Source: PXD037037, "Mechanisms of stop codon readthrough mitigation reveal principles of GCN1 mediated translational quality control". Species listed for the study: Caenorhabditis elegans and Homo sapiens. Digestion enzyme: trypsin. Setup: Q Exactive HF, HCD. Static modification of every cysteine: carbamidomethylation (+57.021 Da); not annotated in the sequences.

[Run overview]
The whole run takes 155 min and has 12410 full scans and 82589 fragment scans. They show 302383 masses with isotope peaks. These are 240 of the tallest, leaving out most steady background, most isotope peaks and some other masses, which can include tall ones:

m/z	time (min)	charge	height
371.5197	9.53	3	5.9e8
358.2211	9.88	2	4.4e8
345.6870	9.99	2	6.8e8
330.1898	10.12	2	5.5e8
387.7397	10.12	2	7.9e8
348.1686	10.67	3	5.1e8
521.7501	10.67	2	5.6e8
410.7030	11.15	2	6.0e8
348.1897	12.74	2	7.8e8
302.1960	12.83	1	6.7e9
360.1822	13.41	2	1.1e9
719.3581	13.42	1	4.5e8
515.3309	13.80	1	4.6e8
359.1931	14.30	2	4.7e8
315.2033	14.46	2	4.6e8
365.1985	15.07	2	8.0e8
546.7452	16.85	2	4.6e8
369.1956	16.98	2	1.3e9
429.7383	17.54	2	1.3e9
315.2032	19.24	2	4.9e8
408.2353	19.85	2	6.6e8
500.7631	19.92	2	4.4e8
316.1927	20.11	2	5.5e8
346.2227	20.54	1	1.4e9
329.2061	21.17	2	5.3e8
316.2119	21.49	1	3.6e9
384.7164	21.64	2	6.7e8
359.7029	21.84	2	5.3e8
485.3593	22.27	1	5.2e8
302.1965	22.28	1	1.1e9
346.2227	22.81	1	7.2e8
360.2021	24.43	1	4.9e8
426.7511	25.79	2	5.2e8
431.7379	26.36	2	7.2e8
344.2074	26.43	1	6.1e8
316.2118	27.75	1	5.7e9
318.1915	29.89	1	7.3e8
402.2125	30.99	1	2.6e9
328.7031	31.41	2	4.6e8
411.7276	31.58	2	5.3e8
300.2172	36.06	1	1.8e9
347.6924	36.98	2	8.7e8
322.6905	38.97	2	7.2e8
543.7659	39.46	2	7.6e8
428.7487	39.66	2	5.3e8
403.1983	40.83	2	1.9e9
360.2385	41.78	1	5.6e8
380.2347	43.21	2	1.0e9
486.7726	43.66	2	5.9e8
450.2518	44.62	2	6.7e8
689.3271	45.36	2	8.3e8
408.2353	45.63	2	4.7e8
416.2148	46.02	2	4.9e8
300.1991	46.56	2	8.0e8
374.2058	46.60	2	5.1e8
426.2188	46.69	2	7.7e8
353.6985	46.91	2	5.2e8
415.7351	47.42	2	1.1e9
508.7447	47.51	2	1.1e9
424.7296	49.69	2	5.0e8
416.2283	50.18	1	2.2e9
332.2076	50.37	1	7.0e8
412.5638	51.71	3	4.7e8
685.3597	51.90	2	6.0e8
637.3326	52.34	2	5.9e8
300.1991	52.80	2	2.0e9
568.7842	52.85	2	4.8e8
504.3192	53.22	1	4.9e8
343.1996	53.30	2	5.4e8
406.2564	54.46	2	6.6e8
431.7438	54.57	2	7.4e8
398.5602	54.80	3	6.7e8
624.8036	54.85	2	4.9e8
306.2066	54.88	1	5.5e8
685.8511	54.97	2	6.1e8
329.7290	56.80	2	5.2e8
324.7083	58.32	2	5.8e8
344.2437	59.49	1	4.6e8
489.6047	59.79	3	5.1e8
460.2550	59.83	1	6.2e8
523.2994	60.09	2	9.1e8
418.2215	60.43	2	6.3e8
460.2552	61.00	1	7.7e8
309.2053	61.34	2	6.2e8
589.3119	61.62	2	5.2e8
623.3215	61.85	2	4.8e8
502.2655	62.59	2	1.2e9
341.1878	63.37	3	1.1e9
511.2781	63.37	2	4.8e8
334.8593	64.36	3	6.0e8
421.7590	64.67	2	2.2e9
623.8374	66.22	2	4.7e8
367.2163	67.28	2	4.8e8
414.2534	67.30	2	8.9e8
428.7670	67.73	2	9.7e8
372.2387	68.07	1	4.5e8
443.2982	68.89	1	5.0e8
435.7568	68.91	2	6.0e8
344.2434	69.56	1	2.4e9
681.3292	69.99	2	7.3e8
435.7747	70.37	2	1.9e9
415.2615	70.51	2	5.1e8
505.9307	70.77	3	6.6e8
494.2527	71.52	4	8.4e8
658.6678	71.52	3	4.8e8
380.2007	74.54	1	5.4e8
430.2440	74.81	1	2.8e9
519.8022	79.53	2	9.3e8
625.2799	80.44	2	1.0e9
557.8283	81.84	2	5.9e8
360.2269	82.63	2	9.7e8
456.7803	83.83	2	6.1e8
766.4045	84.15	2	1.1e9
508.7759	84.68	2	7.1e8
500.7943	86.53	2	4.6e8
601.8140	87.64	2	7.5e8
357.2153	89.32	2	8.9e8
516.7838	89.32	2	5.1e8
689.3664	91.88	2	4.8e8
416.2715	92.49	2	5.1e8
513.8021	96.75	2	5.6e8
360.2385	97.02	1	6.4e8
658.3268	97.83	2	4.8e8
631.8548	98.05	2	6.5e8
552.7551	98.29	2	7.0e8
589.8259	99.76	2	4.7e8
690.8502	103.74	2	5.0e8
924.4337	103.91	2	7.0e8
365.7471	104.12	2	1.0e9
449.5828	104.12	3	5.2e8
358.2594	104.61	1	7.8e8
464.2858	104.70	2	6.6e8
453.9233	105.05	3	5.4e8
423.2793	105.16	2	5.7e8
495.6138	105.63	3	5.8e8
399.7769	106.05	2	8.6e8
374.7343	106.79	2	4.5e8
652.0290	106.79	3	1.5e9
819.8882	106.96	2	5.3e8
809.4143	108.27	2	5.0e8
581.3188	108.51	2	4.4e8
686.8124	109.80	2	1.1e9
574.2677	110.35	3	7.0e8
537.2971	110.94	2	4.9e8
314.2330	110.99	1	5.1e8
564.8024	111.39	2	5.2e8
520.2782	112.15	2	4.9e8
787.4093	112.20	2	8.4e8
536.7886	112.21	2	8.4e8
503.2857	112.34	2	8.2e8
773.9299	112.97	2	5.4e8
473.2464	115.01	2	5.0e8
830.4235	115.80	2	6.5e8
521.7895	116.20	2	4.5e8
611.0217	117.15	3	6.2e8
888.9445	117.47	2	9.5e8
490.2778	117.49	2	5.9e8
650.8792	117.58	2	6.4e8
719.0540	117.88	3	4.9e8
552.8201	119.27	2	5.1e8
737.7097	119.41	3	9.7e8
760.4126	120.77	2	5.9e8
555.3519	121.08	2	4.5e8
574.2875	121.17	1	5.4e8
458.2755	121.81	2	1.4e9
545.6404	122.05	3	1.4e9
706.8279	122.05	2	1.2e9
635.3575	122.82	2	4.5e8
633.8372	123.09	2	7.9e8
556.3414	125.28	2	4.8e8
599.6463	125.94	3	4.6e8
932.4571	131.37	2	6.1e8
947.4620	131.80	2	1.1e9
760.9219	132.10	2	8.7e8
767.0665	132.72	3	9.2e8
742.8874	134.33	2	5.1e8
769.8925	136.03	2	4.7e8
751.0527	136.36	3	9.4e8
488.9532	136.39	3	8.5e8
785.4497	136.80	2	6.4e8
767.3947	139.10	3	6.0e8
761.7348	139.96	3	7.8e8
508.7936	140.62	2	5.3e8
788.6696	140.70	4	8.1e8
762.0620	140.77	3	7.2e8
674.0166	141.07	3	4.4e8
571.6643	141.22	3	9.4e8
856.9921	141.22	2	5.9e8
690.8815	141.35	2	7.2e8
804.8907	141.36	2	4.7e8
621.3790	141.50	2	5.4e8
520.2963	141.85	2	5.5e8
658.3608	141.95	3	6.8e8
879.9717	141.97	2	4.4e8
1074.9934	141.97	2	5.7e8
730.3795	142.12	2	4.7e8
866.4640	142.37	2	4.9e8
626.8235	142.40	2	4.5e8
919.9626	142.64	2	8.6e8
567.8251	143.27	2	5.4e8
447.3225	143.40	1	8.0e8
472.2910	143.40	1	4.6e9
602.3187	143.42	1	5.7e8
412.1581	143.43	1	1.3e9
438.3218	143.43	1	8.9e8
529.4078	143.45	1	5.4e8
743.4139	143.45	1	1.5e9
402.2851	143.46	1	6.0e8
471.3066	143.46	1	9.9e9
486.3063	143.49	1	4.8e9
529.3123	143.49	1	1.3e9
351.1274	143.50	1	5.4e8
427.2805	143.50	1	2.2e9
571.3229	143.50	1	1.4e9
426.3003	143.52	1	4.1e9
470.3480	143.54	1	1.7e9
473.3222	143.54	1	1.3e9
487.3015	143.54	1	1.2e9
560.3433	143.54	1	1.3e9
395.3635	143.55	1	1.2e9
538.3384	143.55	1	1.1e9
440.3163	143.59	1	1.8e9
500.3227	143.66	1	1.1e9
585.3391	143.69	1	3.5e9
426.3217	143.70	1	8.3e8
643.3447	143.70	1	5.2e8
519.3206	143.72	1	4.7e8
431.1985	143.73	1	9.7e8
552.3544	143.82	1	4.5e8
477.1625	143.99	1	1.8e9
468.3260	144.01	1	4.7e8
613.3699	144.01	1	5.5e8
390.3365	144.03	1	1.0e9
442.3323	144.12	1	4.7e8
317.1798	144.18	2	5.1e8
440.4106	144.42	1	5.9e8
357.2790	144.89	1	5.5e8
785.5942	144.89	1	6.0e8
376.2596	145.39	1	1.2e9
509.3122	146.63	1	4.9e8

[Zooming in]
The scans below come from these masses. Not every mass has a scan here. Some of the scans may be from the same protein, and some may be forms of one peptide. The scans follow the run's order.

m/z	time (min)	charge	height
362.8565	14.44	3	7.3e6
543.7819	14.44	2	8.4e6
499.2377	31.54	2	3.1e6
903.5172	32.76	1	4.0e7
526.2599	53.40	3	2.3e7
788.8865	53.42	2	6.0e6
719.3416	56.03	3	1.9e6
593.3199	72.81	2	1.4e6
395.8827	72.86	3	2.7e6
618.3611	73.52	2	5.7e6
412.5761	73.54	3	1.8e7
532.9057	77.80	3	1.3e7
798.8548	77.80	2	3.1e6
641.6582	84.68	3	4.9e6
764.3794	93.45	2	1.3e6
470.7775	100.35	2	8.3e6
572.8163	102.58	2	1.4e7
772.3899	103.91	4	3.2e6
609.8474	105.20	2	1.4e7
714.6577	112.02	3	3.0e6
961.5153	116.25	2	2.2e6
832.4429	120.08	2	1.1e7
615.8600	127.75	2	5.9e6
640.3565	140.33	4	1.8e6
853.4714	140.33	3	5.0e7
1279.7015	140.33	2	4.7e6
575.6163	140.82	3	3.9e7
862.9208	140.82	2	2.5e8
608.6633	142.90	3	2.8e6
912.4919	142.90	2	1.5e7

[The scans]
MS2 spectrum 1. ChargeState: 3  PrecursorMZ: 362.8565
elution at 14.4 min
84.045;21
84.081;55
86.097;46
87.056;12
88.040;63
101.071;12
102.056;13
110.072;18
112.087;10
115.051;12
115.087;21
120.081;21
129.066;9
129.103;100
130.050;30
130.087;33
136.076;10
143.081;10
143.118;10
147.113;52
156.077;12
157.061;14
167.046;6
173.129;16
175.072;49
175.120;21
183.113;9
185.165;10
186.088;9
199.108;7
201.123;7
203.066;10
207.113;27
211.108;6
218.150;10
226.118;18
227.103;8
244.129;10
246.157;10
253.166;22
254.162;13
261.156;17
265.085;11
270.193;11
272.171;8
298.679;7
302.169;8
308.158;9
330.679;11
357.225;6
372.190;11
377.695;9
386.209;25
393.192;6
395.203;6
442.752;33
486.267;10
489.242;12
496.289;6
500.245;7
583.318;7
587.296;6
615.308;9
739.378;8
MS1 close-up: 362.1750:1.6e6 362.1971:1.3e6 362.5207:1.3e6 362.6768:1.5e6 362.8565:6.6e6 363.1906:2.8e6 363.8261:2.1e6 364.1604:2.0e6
First choice: DSLRPEQNK, probability 99%
Identified fragments: 84.05 = E-H2O immonium, 84.08 = K-NH3 immonium, 86.10 = L/I immonium, 87.06 = N immonium, 88.04 = a1, 101.07 = Q immonium, 102.06 = E immonium, 112.09 = R-NH3 immonium, 129.10 = y1-H2O, 130.09 = y1-NH3, 147.11 = y1, 175.07 = a2, 203.07 = b2, 244.13 = y2-NH3, 261.16 = y2, 308.16 = y5++, 357.23 = int SLR, 372.19 = y3-NH3, 377.70 = y6-NH3++, 386.21 = y6++, 442.75 = y7++, 486.27 = y8++, 496.29 = int LRPE, 500.25 = y4-H2O, 615.31 = y5

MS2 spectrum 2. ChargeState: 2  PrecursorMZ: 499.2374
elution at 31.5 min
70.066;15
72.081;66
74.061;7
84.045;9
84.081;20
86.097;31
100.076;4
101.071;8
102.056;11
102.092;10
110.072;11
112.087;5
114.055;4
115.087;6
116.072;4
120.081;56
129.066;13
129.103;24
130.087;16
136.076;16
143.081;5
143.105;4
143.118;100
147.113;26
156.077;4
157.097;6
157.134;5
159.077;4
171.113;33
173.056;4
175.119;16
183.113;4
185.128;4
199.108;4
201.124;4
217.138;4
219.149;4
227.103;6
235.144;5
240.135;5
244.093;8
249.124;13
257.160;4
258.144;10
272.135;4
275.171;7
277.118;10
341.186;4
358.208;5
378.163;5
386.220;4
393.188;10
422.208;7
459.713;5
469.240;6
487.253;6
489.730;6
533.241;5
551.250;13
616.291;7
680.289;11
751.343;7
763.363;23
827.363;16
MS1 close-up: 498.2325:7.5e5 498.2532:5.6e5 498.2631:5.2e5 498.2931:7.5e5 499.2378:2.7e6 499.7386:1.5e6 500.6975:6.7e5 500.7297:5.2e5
First choice: AVFEEM[Oxidation]QK, probability 99%
Identified fragments: 72.08 = V immonium, 84.05 = E-H2O immonium, 84.08 = K-NH3 immonium, 101.07 = Q immonium, 102.06 = E immonium, 120.08 = F immonium, 129.10 = y1-H2O, 130.09 = y1-NH3, 143.12 = a2, 147.11 = y1, 171.11 = b2, 249.12 = int FE-CO, 257.16 = y2-H2O, 258.14 = y2-NH3, 275.17 = y2, 277.12 = int FE, 358.21 = y3-CH4SO, 422.21 = y3, 487.25 = y4-CH4SO, 533.24 = y4-H2O, 551.25 = y4, 616.29 = y5-CH4SO, 680.29 = y5, 763.36 = y6-CH4SO, 827.36 = y6

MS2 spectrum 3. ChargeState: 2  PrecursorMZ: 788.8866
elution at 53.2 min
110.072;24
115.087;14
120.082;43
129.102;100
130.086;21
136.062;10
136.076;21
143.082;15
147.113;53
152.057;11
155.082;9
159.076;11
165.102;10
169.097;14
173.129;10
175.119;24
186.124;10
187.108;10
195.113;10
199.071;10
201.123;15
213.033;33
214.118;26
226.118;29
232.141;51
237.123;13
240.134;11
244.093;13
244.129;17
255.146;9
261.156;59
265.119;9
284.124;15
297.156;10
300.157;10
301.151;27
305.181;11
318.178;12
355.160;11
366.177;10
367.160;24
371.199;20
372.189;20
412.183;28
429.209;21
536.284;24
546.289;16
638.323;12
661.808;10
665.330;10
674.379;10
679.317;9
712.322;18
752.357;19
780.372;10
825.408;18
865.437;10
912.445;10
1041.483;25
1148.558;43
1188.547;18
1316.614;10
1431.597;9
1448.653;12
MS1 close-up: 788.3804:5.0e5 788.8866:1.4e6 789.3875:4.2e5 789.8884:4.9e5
First choice: KGDQPGELSEFQNK, probability 99%
Identified fragments: 120.08 = F immonium, 129.10 = y1-H2O, 130.09 = y1-NH3, 147.11 = y1, 155.08 = int PG, 169.10 = b2-NH3, 173.13 = int LS-CO, 186.12 = b2, 201.12 = int LS, 226.12 = int QP, 244.09 = int DQ, 244.13 = y2-NH3, 261.16 = y2, 284.12 = b3-NH3, 300.16 = int GEL, 301.15 = b3, 372.19 = y3-NH3, 412.18 = b4-NH3, 429.21 = b4, 536.28 = y4, 665.33 = y5, 712.32 = b7, 752.36 = y6, 780.37 = prec-NH3++, 825.41 = b8, 865.44 = y7, 912.45 = b9, 1041.48 = b10, 1148.56 = y10, 1188.55 = b11, 1316.61 = b12, 1448.65 = y13

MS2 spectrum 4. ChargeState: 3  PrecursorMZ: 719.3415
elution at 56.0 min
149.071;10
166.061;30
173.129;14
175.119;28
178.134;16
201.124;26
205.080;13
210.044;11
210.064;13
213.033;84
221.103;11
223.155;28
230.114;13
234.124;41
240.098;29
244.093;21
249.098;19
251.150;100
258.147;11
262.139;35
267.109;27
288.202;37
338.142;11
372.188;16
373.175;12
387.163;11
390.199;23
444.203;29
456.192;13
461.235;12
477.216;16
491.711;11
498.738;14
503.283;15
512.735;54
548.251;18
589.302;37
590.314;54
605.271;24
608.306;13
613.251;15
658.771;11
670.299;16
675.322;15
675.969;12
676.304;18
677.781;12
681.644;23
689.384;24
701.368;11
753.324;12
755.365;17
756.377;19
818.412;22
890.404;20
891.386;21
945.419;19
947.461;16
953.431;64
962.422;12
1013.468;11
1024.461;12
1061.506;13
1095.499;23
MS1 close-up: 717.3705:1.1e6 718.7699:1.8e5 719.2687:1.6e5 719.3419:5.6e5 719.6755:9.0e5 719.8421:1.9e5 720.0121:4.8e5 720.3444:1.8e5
First choice: LHMDRNEGAANEEVSLQDK, probability 99%
Identified fragments: 173.13 = int SL-CO, 201.12 = int SL, 223.16 = a2, 244.09 = int NE, 251.15 = b2, 262.14 = y2, 372.19 = y3-H2O, 373.18 = y3-NH3, 390.20 = y3, 477.22 = b8++, 503.28 = y4, 512.74 = b9++, 548.25 = b10++, 590.31 = y5, 605.27 = b11++, 681.64 = y18+++, 689.38 = y6, 818.41 = y7, 947.46 = y8, 953.43 = b8, 1024.46 = b9, 1061.51 = y9, 1095.50 = b10

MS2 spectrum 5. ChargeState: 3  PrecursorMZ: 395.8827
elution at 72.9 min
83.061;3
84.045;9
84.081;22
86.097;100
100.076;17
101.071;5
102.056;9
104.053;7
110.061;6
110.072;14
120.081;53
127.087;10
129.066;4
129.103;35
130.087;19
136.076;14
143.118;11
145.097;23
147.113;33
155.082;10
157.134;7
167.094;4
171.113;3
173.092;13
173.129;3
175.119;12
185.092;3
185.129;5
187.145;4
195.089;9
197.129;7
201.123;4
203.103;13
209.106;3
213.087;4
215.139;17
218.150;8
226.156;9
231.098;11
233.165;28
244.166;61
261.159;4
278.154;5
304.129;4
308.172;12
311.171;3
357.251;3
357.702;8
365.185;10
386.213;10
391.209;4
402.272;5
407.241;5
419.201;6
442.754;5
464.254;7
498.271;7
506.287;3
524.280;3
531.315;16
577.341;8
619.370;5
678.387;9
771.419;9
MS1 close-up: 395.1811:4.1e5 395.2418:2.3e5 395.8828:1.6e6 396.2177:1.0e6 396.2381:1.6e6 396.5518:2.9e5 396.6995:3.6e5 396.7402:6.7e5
First choice: ATEIGHLVSMK, probability 99%
Identified fragments: 84.05 = E-H2O immonium, 84.08 = K-NH3 immonium, 86.10 = L/I immonium, 102.06 = E immonium, 104.05 = M immonium, 110.07 = H immonium, 129.10 = y1-H2O, 130.09 = y1-NH3, 145.10 = a2, 147.11 = y1, 155.08 = b2-H2O, 173.09 = b2, 278.15 = y2, 308.17 = int IGH, 357.70 = y6++, 365.19 = y3, 386.21 = y7++, 407.24 = int GHLV, 442.75 = y8++, 464.25 = y4, 498.27 = y9-H2O++, 577.34 = y5, 771.42 = y7

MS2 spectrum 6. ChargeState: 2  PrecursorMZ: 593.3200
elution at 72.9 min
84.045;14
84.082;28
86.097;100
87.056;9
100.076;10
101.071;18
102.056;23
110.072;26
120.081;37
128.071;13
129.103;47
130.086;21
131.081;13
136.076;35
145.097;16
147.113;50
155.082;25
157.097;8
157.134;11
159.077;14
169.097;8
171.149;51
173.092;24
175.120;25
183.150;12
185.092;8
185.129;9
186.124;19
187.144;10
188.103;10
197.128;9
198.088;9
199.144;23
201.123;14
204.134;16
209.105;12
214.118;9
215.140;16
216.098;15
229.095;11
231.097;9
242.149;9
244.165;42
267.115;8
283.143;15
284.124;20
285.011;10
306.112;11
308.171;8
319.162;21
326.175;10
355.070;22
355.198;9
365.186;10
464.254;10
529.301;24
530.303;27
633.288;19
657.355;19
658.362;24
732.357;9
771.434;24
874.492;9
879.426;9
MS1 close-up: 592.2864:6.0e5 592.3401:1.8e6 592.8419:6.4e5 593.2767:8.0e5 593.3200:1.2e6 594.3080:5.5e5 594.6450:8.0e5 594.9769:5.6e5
Same neutral mass as scan 5, at another charge and at about the same time. The peaks in common include scan 5's b2, y1, y3 and y4.
First choice: ATEIGHLVSMK, probability 90%
Identified fragments: 84.05 = E-H2O immonium, 84.08 = K-NH3 immonium, 86.10 = L/I immonium, 102.06 = E immonium, 110.07 = H immonium, 129.10 = y1-H2O, 130.09 = y1-NH3, 145.10 = a2, 147.11 = y1, 155.08 = b2-H2O, 173.09 = b2, 284.12 = b3-H2O, 308.17 = int IGH, 365.19 = y3, 464.25 = y4

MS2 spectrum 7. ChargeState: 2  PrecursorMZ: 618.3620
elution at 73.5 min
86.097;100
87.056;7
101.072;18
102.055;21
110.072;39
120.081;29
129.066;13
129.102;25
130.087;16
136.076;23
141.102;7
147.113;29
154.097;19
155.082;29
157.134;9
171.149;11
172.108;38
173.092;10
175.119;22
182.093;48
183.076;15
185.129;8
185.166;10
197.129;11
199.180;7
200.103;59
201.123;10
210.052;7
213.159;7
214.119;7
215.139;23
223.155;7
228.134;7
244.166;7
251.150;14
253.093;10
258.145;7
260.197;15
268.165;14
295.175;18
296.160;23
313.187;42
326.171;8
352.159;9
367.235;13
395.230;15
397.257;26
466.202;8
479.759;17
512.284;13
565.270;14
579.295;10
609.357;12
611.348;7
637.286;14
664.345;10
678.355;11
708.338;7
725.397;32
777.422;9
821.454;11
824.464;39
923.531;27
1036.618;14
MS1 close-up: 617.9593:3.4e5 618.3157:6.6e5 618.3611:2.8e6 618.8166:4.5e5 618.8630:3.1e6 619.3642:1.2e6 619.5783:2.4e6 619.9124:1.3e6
First choice: QAIVVNVDHIK, probability 99%
Identified fragments: 86.10 = L/I immonium, 87.06 = N immonium, 101.07 = a1, 110.07 = H immonium, 129.10 = y1-H2O, 130.09 = y1-NH3, 147.11 = y1, 157.13 = int AI-CO, 172.11 = a2, 182.09 = b2-H2O, 183.08 = b2-NH3, 185.13 = int AI, 185.17 = int IV-CO, 200.10 = b2, 213.16 = int IV, 214.12 = int VN, 223.16 = int HI-CO, 251.15 = int HI, 253.09 = int DH, 260.20 = y2, 295.18 = b3-H2O, 296.16 = b3-NH3, 313.19 = b3, 352.16 = int VDH, 395.23 = b4-NH3, 397.26 = y3, 466.20 = int NVDH, 479.76 = b9-H2O++, 512.28 = y4, 609.36 = prec-H2O++, 611.35 = y5, 725.40 = y6, 821.45 = b8-H2O, 824.46 = y7, 923.53 = y8, 1036.62 = y9

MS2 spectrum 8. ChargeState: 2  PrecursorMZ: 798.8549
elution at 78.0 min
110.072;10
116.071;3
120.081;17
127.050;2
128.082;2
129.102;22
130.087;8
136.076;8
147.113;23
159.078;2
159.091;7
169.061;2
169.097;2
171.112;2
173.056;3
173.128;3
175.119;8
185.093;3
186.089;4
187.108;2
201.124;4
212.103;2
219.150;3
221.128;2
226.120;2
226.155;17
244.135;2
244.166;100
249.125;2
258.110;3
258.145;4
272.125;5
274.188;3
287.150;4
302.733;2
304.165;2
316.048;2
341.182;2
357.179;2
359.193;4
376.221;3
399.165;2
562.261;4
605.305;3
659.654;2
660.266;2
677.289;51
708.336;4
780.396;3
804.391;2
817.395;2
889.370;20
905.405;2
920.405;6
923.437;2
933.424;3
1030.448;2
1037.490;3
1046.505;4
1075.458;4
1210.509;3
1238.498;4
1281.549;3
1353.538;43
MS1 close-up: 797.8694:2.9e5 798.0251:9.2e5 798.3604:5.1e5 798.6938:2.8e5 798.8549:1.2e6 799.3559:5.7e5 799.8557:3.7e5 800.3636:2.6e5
First choice: FREEDPDWYDPK, probability 99%
Identified fragments: 120.08 = F immonium, 129.10 = y1-H2O, 130.09 = y1-NH3, 136.08 = Y immonium, 147.11 = y1, 159.09 = W immonium, 226.16 = y2-H2O, 244.17 = y2, 287.15 = b2-NH3, 341.18 = y3-H2O, 359.19 = y3, 399.17 = int PDW, 562.26 = b4, 660.27 = b5-NH3, 677.29 = b5, 708.34 = y5, 889.37 = b7, 1075.46 = b8, 1353.54 = b10

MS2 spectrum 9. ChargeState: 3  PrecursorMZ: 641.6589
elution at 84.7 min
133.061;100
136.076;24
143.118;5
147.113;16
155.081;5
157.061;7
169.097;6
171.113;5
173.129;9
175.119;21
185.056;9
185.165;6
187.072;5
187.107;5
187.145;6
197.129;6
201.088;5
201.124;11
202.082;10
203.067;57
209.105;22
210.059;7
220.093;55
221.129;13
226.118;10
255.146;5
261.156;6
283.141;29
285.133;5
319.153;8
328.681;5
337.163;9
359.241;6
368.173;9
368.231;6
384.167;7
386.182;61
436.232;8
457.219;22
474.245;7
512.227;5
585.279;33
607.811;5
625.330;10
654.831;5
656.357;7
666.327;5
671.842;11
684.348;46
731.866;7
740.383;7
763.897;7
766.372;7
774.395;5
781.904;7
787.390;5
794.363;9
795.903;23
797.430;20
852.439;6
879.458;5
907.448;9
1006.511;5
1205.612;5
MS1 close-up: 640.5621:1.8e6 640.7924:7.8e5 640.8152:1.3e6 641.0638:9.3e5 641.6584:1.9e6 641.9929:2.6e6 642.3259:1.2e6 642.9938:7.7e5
First choice: TFHAQVIIM[Oxidation]NHPGQISN, probability 85% / TFHAQVIIMNHP[Oxidation]GQISN, probability 10%
Same sequence; the site is what is uncertain.
Identified fragments (best match): 133.06 = y1, 155.08 = int PG, 173.13 = int IS-CO, 201.12 = int IS, 202.08 = y2-H2O, 203.07 = y2-NH3, 209.11 = int HA, 220.09 = y2, 221.13 = a2, 283.14 = int PGQ, 285.13 = int FH, 337.16 = int HAQ, 368.17 = b3-H2O, 386.18 = b3, 436.23 = int HAQV, 457.22 = b4, 512.23 = int IM[Oxidation]NH, 585.28 = b5, 654.83 = b11++, 656.36 = a6, 684.35 = b6, 731.87 = b13++, 787.39 = b14-NH3++, 795.90 = b14++, 797.43 = b7, 852.44 = b15++

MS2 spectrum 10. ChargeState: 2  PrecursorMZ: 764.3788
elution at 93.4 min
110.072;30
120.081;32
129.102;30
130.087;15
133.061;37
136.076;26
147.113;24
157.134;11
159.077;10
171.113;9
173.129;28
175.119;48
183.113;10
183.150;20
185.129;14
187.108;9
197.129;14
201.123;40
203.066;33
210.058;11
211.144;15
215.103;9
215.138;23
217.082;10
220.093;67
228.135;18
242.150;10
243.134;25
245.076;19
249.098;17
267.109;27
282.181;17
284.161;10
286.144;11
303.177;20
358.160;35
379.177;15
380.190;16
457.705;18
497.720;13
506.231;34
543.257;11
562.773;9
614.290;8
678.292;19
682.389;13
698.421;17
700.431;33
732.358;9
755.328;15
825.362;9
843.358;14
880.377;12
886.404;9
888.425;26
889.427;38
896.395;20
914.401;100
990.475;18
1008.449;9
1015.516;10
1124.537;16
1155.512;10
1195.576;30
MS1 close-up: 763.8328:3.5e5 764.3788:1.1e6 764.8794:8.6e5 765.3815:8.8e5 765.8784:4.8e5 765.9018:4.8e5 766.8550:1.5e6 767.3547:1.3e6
First choice: ELYHADNAPIAISN, probability 99%
Identified fragments: 110.07 = H immonium, 133.06 = y1, 136.08 = Y immonium, 203.07 = y2-NH3, 215.14 = a2, 220.09 = y2, 243.13 = b2, 282.18 = int API, 457.71 = b8++, 497.72 = b9-NH3++, 506.23 = b9++, 543.26 = b4, 562.77 = b10++, 614.29 = b5, 843.36 = b7, 886.40 = a8, 896.40 = b8-H2O, 914.40 = b8, 1124.54 = b10, 1195.58 = b11

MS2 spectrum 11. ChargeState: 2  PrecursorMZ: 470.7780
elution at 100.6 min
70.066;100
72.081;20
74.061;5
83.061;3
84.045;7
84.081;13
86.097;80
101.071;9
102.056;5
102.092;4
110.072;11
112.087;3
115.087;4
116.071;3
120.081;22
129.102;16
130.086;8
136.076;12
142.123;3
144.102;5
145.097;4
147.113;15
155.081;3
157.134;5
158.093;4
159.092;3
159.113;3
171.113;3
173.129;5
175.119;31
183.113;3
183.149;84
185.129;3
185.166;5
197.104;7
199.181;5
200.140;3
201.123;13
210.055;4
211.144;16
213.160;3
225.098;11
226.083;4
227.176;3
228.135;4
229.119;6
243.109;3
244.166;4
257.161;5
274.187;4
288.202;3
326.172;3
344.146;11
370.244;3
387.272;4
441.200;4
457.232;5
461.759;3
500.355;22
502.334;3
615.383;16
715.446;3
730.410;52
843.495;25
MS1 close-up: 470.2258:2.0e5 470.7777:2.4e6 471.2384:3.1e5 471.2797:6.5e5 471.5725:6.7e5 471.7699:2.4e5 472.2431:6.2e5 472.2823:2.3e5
First choice: none found

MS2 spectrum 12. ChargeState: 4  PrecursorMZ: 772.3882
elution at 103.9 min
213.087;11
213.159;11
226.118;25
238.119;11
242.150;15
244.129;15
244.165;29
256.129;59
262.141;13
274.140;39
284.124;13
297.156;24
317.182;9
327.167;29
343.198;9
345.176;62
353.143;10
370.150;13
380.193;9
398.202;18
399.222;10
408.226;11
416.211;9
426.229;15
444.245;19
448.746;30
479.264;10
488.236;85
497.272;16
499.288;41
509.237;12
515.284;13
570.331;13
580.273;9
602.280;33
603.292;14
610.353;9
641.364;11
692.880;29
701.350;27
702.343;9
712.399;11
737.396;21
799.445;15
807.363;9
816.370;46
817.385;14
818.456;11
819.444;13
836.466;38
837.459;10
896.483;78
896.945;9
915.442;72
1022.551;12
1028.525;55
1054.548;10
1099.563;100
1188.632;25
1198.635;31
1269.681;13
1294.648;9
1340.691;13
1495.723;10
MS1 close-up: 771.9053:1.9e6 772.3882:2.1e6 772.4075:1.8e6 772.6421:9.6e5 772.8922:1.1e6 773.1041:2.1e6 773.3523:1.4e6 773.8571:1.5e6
First choice: QVHTTGLVWN[Deamidated]SAPGAAPDASASAPSAAAPSAPK, probability 50% / QVHTTGLVWNSAPGAAPDASASAPSAAAPSAPK at M+1, probability 40%
Deamidation and a 13C precursor both add about 1 Da.
Identified fragments (best match): 226.12 = int APG, 238.12 = int SAP-H2O, 244.17 = y2, 256.13 = int SAP, 284.12 = int APD, 297.16 = int APGA, 327.17 = int ASAP, 398.20 = int PSAAA, 448.75 = y10++, 499.29 = y5, 509.24 = int PGAAPD, 570.33 = y6, 641.36 = y7, 712.40 = y8, 737.40 = b7, 799.45 = y9, 818.46 = b8-H2O, 819.44 = b8-NH3, 836.47 = b8, 896.48 = y10, 1022.55 = b9, 1054.55 = y12, 1294.65 = b28++, 1495.72 = y17

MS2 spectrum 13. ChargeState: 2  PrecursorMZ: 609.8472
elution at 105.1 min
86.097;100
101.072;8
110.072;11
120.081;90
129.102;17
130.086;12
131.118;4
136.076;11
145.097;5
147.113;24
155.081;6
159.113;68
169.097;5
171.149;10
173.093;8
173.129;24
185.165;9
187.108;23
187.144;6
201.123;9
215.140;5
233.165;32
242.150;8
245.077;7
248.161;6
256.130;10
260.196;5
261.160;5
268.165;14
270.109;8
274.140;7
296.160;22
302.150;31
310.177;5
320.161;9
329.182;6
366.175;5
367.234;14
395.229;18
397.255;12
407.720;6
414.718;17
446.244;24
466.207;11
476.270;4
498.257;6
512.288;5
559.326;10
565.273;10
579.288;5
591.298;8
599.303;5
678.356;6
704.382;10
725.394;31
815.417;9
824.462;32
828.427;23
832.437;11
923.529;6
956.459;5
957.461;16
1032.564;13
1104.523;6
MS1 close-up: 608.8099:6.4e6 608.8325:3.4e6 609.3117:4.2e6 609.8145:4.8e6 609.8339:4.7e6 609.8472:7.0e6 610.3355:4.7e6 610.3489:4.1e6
Relative to scan 7, the neutral mass is about 17.03 Da lighter. The peaks in common include that scan's y1, y2, y3, y6, y7 and y8. Shifted by that mass: that scan's b3 to 296.16.
First choice: [Gln->pyro-Glu]-QAIVVNVDHIK, probability 99%
Identified fragments: 86.10 = L/I immonium, 101.07 = Q immonium, 110.07 = H immonium, 129.10 = y1-H2O, 130.09 = y1-NH3, 147.11 = y1, 155.08 = a2, 260.20 = y2, 268.17 = a3, 296.16 = b3, 366.18 = int DHI, 367.23 = a4, 395.23 = b4, 397.26 = y3, 466.21 = int NVDH, 725.39 = y6, 824.46 = y7, 923.53 = y8
Probably co-isolated: SVSIQLDDITK [z=2] - 187.11 = b2, 248.16 = y2, 274.14 = b3, 476.27 = y4, 591.30 = y5, 704.38 = y6, 832.44 = y7, 1032.56 = y9

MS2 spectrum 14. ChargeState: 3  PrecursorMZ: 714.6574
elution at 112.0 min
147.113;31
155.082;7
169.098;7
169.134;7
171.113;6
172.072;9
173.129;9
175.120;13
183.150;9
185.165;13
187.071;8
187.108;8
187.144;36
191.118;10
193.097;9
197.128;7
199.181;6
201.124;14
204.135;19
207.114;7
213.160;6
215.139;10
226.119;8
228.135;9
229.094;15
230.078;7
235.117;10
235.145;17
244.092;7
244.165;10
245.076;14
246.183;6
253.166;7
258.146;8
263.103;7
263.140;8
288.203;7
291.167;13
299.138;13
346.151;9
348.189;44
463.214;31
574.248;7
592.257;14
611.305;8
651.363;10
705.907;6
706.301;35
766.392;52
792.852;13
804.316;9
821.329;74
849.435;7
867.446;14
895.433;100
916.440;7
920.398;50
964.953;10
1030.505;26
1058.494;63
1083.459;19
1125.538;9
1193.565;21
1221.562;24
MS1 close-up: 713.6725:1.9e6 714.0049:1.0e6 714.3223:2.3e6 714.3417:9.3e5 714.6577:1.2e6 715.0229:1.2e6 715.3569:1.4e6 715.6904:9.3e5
First choice: IRSFFDEYYVDNEDGSGK at M+1, probability 99%
Identified fragments: 147.11 = y1, 187.11 = y2-NH3, 204.14 = y2, 230.08 = int DN, 235.15 = int YV-CO, 244.09 = int NE, 245.08 = int DE, 253.17 = b2-NH3, 263.10 = int FD, 263.14 = int YV, 291.17 = y3, 348.19 = y4, 463.21 = y5, 574.25 = y6-H2O, 592.26 = y6, 651.36 = b5, 706.30 = y7, 766.39 = b6, 821.33 = y8, 895.43 = b7, 920.40 = y9, 1030.51 = a8, 1058.49 = b8, 1083.46 = y10, 1193.57 = a9, 1221.56 = b9

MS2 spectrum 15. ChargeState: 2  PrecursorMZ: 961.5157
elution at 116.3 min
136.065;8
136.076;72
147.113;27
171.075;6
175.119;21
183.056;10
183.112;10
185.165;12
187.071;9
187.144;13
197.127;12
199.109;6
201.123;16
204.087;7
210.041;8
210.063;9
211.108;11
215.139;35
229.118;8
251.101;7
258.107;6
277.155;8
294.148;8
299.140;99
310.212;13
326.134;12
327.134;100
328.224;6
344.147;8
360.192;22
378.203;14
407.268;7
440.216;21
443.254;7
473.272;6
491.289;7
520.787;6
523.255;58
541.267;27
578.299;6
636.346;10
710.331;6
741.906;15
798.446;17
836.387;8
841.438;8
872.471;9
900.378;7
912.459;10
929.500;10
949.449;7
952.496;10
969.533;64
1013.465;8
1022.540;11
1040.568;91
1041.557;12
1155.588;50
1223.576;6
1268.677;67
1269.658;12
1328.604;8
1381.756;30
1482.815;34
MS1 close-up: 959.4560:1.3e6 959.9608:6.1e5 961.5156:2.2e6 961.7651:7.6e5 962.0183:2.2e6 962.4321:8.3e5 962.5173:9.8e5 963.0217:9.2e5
First choice: YYITIIDAPGHRDFIK, probability 99%
Identified fragments: 136.08 = Y immonium, 147.11 = y1, 187.07 = int DA, 187.14 = int IT-CO, 197.13 = int IT-H2O, 201.12 = int ID-CO, 215.14 = int IT, 229.12 = int ID, 277.16 = int YI, 299.14 = a2, 310.21 = int ITI-H2O, 327.13 = b2, 328.22 = int ITI, 360.19 = int YIT-H2O, 378.20 = int YIT, 407.27 = y3, 440.22 = b3, 443.25 = int TIID, 491.29 = int YITI, 520.79 = y9++, 523.26 = b4-H2O, 541.27 = b4, 578.30 = y10++, 636.35 = b5-H2O, 741.91 = y13++, 798.45 = y14++, 872.47 = y7, 952.50 = prec-H2O++, 969.53 = y8, 1022.54 = y9-H2O, 1040.57 = y9, 1155.59 = y10, 1268.68 = y11, 1381.76 = y12, 1482.82 = y13

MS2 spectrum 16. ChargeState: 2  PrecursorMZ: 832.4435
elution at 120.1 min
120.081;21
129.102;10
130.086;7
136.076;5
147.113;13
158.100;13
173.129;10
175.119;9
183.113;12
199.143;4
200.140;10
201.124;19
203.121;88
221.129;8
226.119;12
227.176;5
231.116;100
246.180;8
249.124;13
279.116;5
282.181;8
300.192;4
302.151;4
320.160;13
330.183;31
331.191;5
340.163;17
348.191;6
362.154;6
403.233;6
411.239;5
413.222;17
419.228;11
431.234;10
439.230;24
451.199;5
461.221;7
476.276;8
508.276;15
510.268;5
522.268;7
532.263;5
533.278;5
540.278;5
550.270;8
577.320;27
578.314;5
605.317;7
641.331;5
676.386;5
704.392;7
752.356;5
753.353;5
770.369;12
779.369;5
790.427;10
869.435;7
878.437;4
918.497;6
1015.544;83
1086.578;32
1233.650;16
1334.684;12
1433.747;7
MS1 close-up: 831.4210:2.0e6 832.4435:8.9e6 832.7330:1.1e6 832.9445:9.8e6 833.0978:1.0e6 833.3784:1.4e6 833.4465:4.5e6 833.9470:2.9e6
First choice: MVVTFAPQNVTTEVK, probability 99%
Identified fragments: 120.08 = F immonium, 129.10 = y1-H2O, 130.09 = y1-NH3, 147.11 = y1, 173.13 = int VT-CO, 183.11 = int VT-H2O, 199.14 = int VV, 201.12 = int VT, 203.12 = a2, 221.13 = int TF-CO, 226.12 = int PQ, 231.12 = b2, 246.18 = y2, 249.12 = int TF, 282.18 = int VVT-H2O, 300.19 = int VVT, 302.15 = int TFA-H2O, 320.16 = int TFA, 330.18 = b3, 340.16 = int PQN, 348.19 = int VTF, 413.22 = b4-H2O, 419.23 = int VTFA, 431.23 = b4, 439.23 = int PQNV, 476.28 = y4, 508.28 = y9++, 540.28 = int PQNVT, 577.32 = y5, 676.39 = y6, 790.43 = y7, 918.50 = y8, 1015.54 = y9, 1086.58 = y10, 1233.65 = y11, 1334.68 = y12, 1433.75 = y13

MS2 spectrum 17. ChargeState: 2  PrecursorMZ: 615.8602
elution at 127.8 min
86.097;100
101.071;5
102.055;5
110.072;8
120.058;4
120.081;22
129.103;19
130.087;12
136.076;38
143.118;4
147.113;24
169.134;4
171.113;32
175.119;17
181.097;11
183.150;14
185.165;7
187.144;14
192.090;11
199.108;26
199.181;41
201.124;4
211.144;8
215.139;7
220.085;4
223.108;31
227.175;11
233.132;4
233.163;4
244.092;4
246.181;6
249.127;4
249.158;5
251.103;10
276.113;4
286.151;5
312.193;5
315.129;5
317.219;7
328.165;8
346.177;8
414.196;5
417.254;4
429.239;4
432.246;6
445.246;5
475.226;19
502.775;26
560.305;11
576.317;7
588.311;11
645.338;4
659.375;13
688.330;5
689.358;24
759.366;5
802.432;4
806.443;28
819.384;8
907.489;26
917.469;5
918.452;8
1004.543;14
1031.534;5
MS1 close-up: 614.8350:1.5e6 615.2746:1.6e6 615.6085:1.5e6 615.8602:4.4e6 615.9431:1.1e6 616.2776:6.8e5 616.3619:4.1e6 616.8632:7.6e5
First choice: LLPTFVQDAVK, probability 99%
Identified fragments: 86.10 = L/I immonium, 101.07 = Q immonium, 120.08 = F immonium, 129.10 = y1-H2O, 130.09 = y1-NH3, 143.12 = int AV-CO, 147.11 = y1, 171.11 = int AV, 181.10 = int PT-H2O, 183.15 = int LP-CO, 199.11 = int PT, 199.18 = a2, 211.14 = int LP, 227.18 = b2, 244.09 = int QD, 246.18 = y2, 312.19 = int LPT, 315.13 = int QDA, 317.22 = y3, 328.17 = int PTF-H2O, 346.18 = int PTF, 414.20 = int VQDA, 432.25 = y4, 445.25 = y8-H2O++, 502.78 = y9++, 560.31 = y5, 659.38 = y6, 688.33 = int PTFVQD, 806.44 = y7, 907.49 = y8, 1004.54 = y9

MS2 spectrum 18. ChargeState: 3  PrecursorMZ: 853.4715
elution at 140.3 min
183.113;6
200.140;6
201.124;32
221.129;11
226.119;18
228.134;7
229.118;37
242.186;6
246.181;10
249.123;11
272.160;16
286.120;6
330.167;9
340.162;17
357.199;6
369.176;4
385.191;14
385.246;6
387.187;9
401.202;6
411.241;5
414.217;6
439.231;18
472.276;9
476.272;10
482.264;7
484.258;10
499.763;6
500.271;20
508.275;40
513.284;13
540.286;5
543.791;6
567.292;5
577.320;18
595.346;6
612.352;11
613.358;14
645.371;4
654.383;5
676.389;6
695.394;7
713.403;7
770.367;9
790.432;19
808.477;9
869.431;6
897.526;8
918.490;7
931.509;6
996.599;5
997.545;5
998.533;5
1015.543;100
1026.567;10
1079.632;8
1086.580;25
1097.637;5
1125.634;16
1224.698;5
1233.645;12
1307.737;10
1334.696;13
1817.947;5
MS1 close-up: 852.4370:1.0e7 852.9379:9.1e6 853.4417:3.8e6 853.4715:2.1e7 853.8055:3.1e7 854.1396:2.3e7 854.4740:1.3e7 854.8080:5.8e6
Relative to scan 16, this peptide measures about 894.52 Da heavier. The peaks in common include scan 16's y6, y7, y8, y9, y9++, y10, y11 and y12. Shifted by that mass: that scan's b2 to 1125.63 (b11 here), b3 to 1224.70 (b12 here).
First choice: VETGIIKPGMVVTFAPQNVTTEVK, probability 99%
Identified fragments: 201.12 = a2, 221.13 = int TF-CO, 226.12 = int PQ, 229.12 = b2, 242.19 = int IK, 246.18 = y2, 249.12 = int TF, 272.16 = int TGI, 286.12 = int PGM, 330.17 = b3, 340.16 = int PQN, 369.18 = b4-H2O, 385.19 = int PGMV, 385.25 = int TGII, 387.19 = b4, 401.20 = int ETGI, 411.24 = b8-NH3++, 414.22 = int KPGM, 439.23 = int PQNV, 472.28 = a5, 476.27 = y4, 482.26 = b5-H2O, 484.26 = int PGMVV, 499.76 = y9-NH3++, 500.27 = b5, 508.28 = y9++, 543.79 = y10++, 577.32 = y5, 595.35 = b6-H2O, 613.36 = b6, 676.39 = y6, 790.43 = y7, 918.49 = y8, 1015.54 = y9, 1026.57 = b10, 1086.58 = y10, 1097.64 = a11, 1125.63 = b11, 1224.70 = b12, 1233.65 = y11, 1307.74 = b13-H2O, 1334.70 = y12, 1817.95 = y17

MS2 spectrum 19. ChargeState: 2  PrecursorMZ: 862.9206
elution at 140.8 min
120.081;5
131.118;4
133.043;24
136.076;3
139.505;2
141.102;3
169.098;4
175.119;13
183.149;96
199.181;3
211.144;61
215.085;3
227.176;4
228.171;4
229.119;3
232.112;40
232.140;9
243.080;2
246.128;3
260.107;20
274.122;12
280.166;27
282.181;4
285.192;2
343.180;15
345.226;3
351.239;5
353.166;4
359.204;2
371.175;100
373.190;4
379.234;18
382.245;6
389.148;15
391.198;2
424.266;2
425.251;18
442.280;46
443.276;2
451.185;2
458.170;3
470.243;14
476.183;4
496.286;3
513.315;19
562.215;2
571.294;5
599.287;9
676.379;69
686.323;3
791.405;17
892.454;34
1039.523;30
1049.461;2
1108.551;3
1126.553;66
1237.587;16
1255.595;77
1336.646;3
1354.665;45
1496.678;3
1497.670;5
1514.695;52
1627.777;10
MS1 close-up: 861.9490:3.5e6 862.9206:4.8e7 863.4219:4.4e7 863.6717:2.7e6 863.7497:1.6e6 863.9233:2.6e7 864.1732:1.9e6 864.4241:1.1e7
First choice: PLCVESFTDYAPLGR, probability 99%
Identified fragments: 120.08 = F immonium, 133.04 = C(cam) immonium, 136.08 = Y immonium, 141.10 = int AP-CO, 169.10 = int AP, 175.12 = y1, 183.15 = a2, 211.14 = b2, 229.12 = int VE, 232.11 = int CV-CO, 232.14 = y2, 246.13 = int LC-CO, 260.11 = int CV, 274.12 = int LC, 282.18 = int APL, 343.18 = a3, 345.23 = y3, 353.17 = b3-H2O, 371.18 = b3, 373.19 = int LCV, 389.15 = int CVE, 424.27 = y4-H2O, 425.25 = y4-NH3, 442.28 = y4, 451.19 = int SFTD, 470.24 = b4, 476.18 = int CVES, 496.29 = y5-NH3, 513.32 = y5, 571.29 = a5, 599.29 = b5, 676.38 = y6, 686.32 = b6, 791.41 = y7, 892.45 = y8, 1039.52 = y9, 1049.46 = b9, 1108.55 = y10-H2O, 1126.55 = y10, 1237.59 = y11-H2O, 1255.60 = y11, 1336.65 = y12-H2O, 1354.67 = y12, 1496.68 = y13-H2O, 1497.67 = y13-NH3, 1514.70 = y13, 1627.78 = y14

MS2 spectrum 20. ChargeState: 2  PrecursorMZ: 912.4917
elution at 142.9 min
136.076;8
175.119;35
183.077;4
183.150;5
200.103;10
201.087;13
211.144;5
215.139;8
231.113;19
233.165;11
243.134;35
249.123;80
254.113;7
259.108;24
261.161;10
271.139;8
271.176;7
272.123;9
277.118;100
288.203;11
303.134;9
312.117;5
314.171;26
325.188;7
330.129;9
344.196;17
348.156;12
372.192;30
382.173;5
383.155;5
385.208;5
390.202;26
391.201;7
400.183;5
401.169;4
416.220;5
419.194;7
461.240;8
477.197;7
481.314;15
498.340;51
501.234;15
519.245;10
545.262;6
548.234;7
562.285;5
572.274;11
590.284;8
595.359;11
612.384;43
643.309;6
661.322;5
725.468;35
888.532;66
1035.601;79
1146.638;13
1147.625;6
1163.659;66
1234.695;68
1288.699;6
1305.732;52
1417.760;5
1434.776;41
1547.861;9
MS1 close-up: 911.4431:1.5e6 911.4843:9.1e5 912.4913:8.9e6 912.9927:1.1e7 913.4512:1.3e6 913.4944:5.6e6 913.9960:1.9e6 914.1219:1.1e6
First choice: EFIEAAQFYINPILR, probability 99%
Identified fragments: 136.08 = Y immonium, 175.12 = y1, 183.08 = int EA-H2O, 183.15 = int PI-CO, 200.10 = int AQ, 201.09 = int EA, 211.14 = int PI, 215.14 = int IE-CO, 233.17 = int FI-CO, 243.13 = int IE, 249.12 = a2, 254.11 = int EAA-H2O, 259.11 = b2-H2O, 261.16 = int FI, 271.14 = int AAQ, 271.18 = y2-NH3, 272.12 = int EAA, 277.12 = b2, 288.20 = y2, 314.17 = int IEA, 325.19 = int INP, 372.19 = b3-H2O, 385.21 = int IEAA, 390.20 = b3, 391.20 = int YIN, 400.18 = int EAAQ, 461.24 = int FIEA, 481.31 = y4-NH3, 498.34 = y4, 501.23 = b4-H2O, 519.25 = b4, 562.29 = a5, 572.27 = b5-H2O, 590.28 = b5, 595.36 = y5-NH3, 612.38 = y5, 643.31 = b6-H2O, 661.32 = b6, 725.47 = y6, 888.53 = y7, 1035.60 = y8, 1146.64 = y9-NH3, 1163.66 = y9, 1234.70 = y10, 1288.70 = y11-NH3, 1305.73 = y11, 1417.76 = y12-NH3, 1434.78 = y12, 1547.86 = y13

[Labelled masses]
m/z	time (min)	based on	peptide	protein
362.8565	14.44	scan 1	DSLRPEQNK	mcm-7
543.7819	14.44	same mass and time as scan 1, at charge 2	DSLRPEQNK	mcm-7
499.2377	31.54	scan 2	AVFEEM[Oxidation]QK	cas-1
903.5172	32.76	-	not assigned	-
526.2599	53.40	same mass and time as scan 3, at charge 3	KGDQPGELSEFQNK	nduf-11
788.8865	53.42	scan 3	KGDQPGELSEFQNK	nduf-11
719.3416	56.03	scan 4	LHMDRNEGAANEEVSLQDK	mcm-7
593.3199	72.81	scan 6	ATEIGHLVSMK	mcm-7
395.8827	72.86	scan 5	ATEIGHLVSMK	mcm-7
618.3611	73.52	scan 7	QAIVVNVDHIK	mcm-7
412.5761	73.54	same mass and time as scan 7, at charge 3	QAIVVNVDHIK	mcm-7
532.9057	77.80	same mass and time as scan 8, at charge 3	FREEDPDWYDPK	nduf-11
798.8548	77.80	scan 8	FREEDPDWYDPK	nduf-11
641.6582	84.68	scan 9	TFHAQVIIM[Oxidation]NHPGQISN (site uncertain)	eef-1A.1
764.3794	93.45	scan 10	ELYHADNAPIAISN	mcm-7
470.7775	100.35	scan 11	not assigned	-
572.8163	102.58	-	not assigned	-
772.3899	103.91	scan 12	QVHTTGLVWN[Deamidated]SAPGAAPDASASAPSAAAPSAPK (uncertain)	cas-1
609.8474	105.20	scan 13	[Gln->pyro-Glu]-QAIVVNVDHIK	mcm-7
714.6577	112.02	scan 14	IRSFFDEYYVDNEDGSGK at M+1	mcm-7
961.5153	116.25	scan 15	YYITIIDAPGHRDFIK	eef-1A.1 (or a close relative)
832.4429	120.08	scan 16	MVVTFAPQNVTTEVK	eef-1A.1
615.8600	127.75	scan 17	LLPTFVQDAVK	ego-2
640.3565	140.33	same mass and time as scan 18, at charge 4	VETGIIKPGMVVTFAPQNVTTEVK	eef-1A.1
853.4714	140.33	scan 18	VETGIIKPGMVVTFAPQNVTTEVK	eef-1A.1
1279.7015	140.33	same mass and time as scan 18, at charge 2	VETGIIKPGMVVTFAPQNVTTEVK	eef-1A.1
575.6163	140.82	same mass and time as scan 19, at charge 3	PLCVESFTDYAPLGR	eef-1A.1
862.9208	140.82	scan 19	PLCVESFTDYAPLGR	eef-1A.1
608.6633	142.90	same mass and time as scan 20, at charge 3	EFIEAAQFYINPILR	cas-1
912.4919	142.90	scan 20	EFIEAAQFYINPILR	cas-1

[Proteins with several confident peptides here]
- Scans 1, 4, 5, 6, 7, 10, 13 and 14: 6 peptides of DNA replication licensing factor MCM7 (mcm-7, O16297). These scans cover residues 17-34, 51-61, 117-135, 167-177, 652-660 and 677-690 of its 730 residues.
- Scans 2, 12 and 20: 3 peptides of C-CAP/cofactor C-like domain-containing protein (cas-1, Q95YA9). These scans cover residues 868-882, 900-907 and 911-943 of its 1195 residues.
- Scans 3 and 8: 2 peptides of Complex I-B14.7 (nduf-11, Q17512). These scans cover residues 57-68 and 92-105 of its 327 residues.
- Scans 9, 15, 16, 18 and 19: 5 peptides of Elongation factor 1-alpha (eef-1A.1, P53013). These scans cover residues 85-100, 267-290, 339-355 and 409-423 of its 463 residues. 1 of the peptides could also come from a close relative.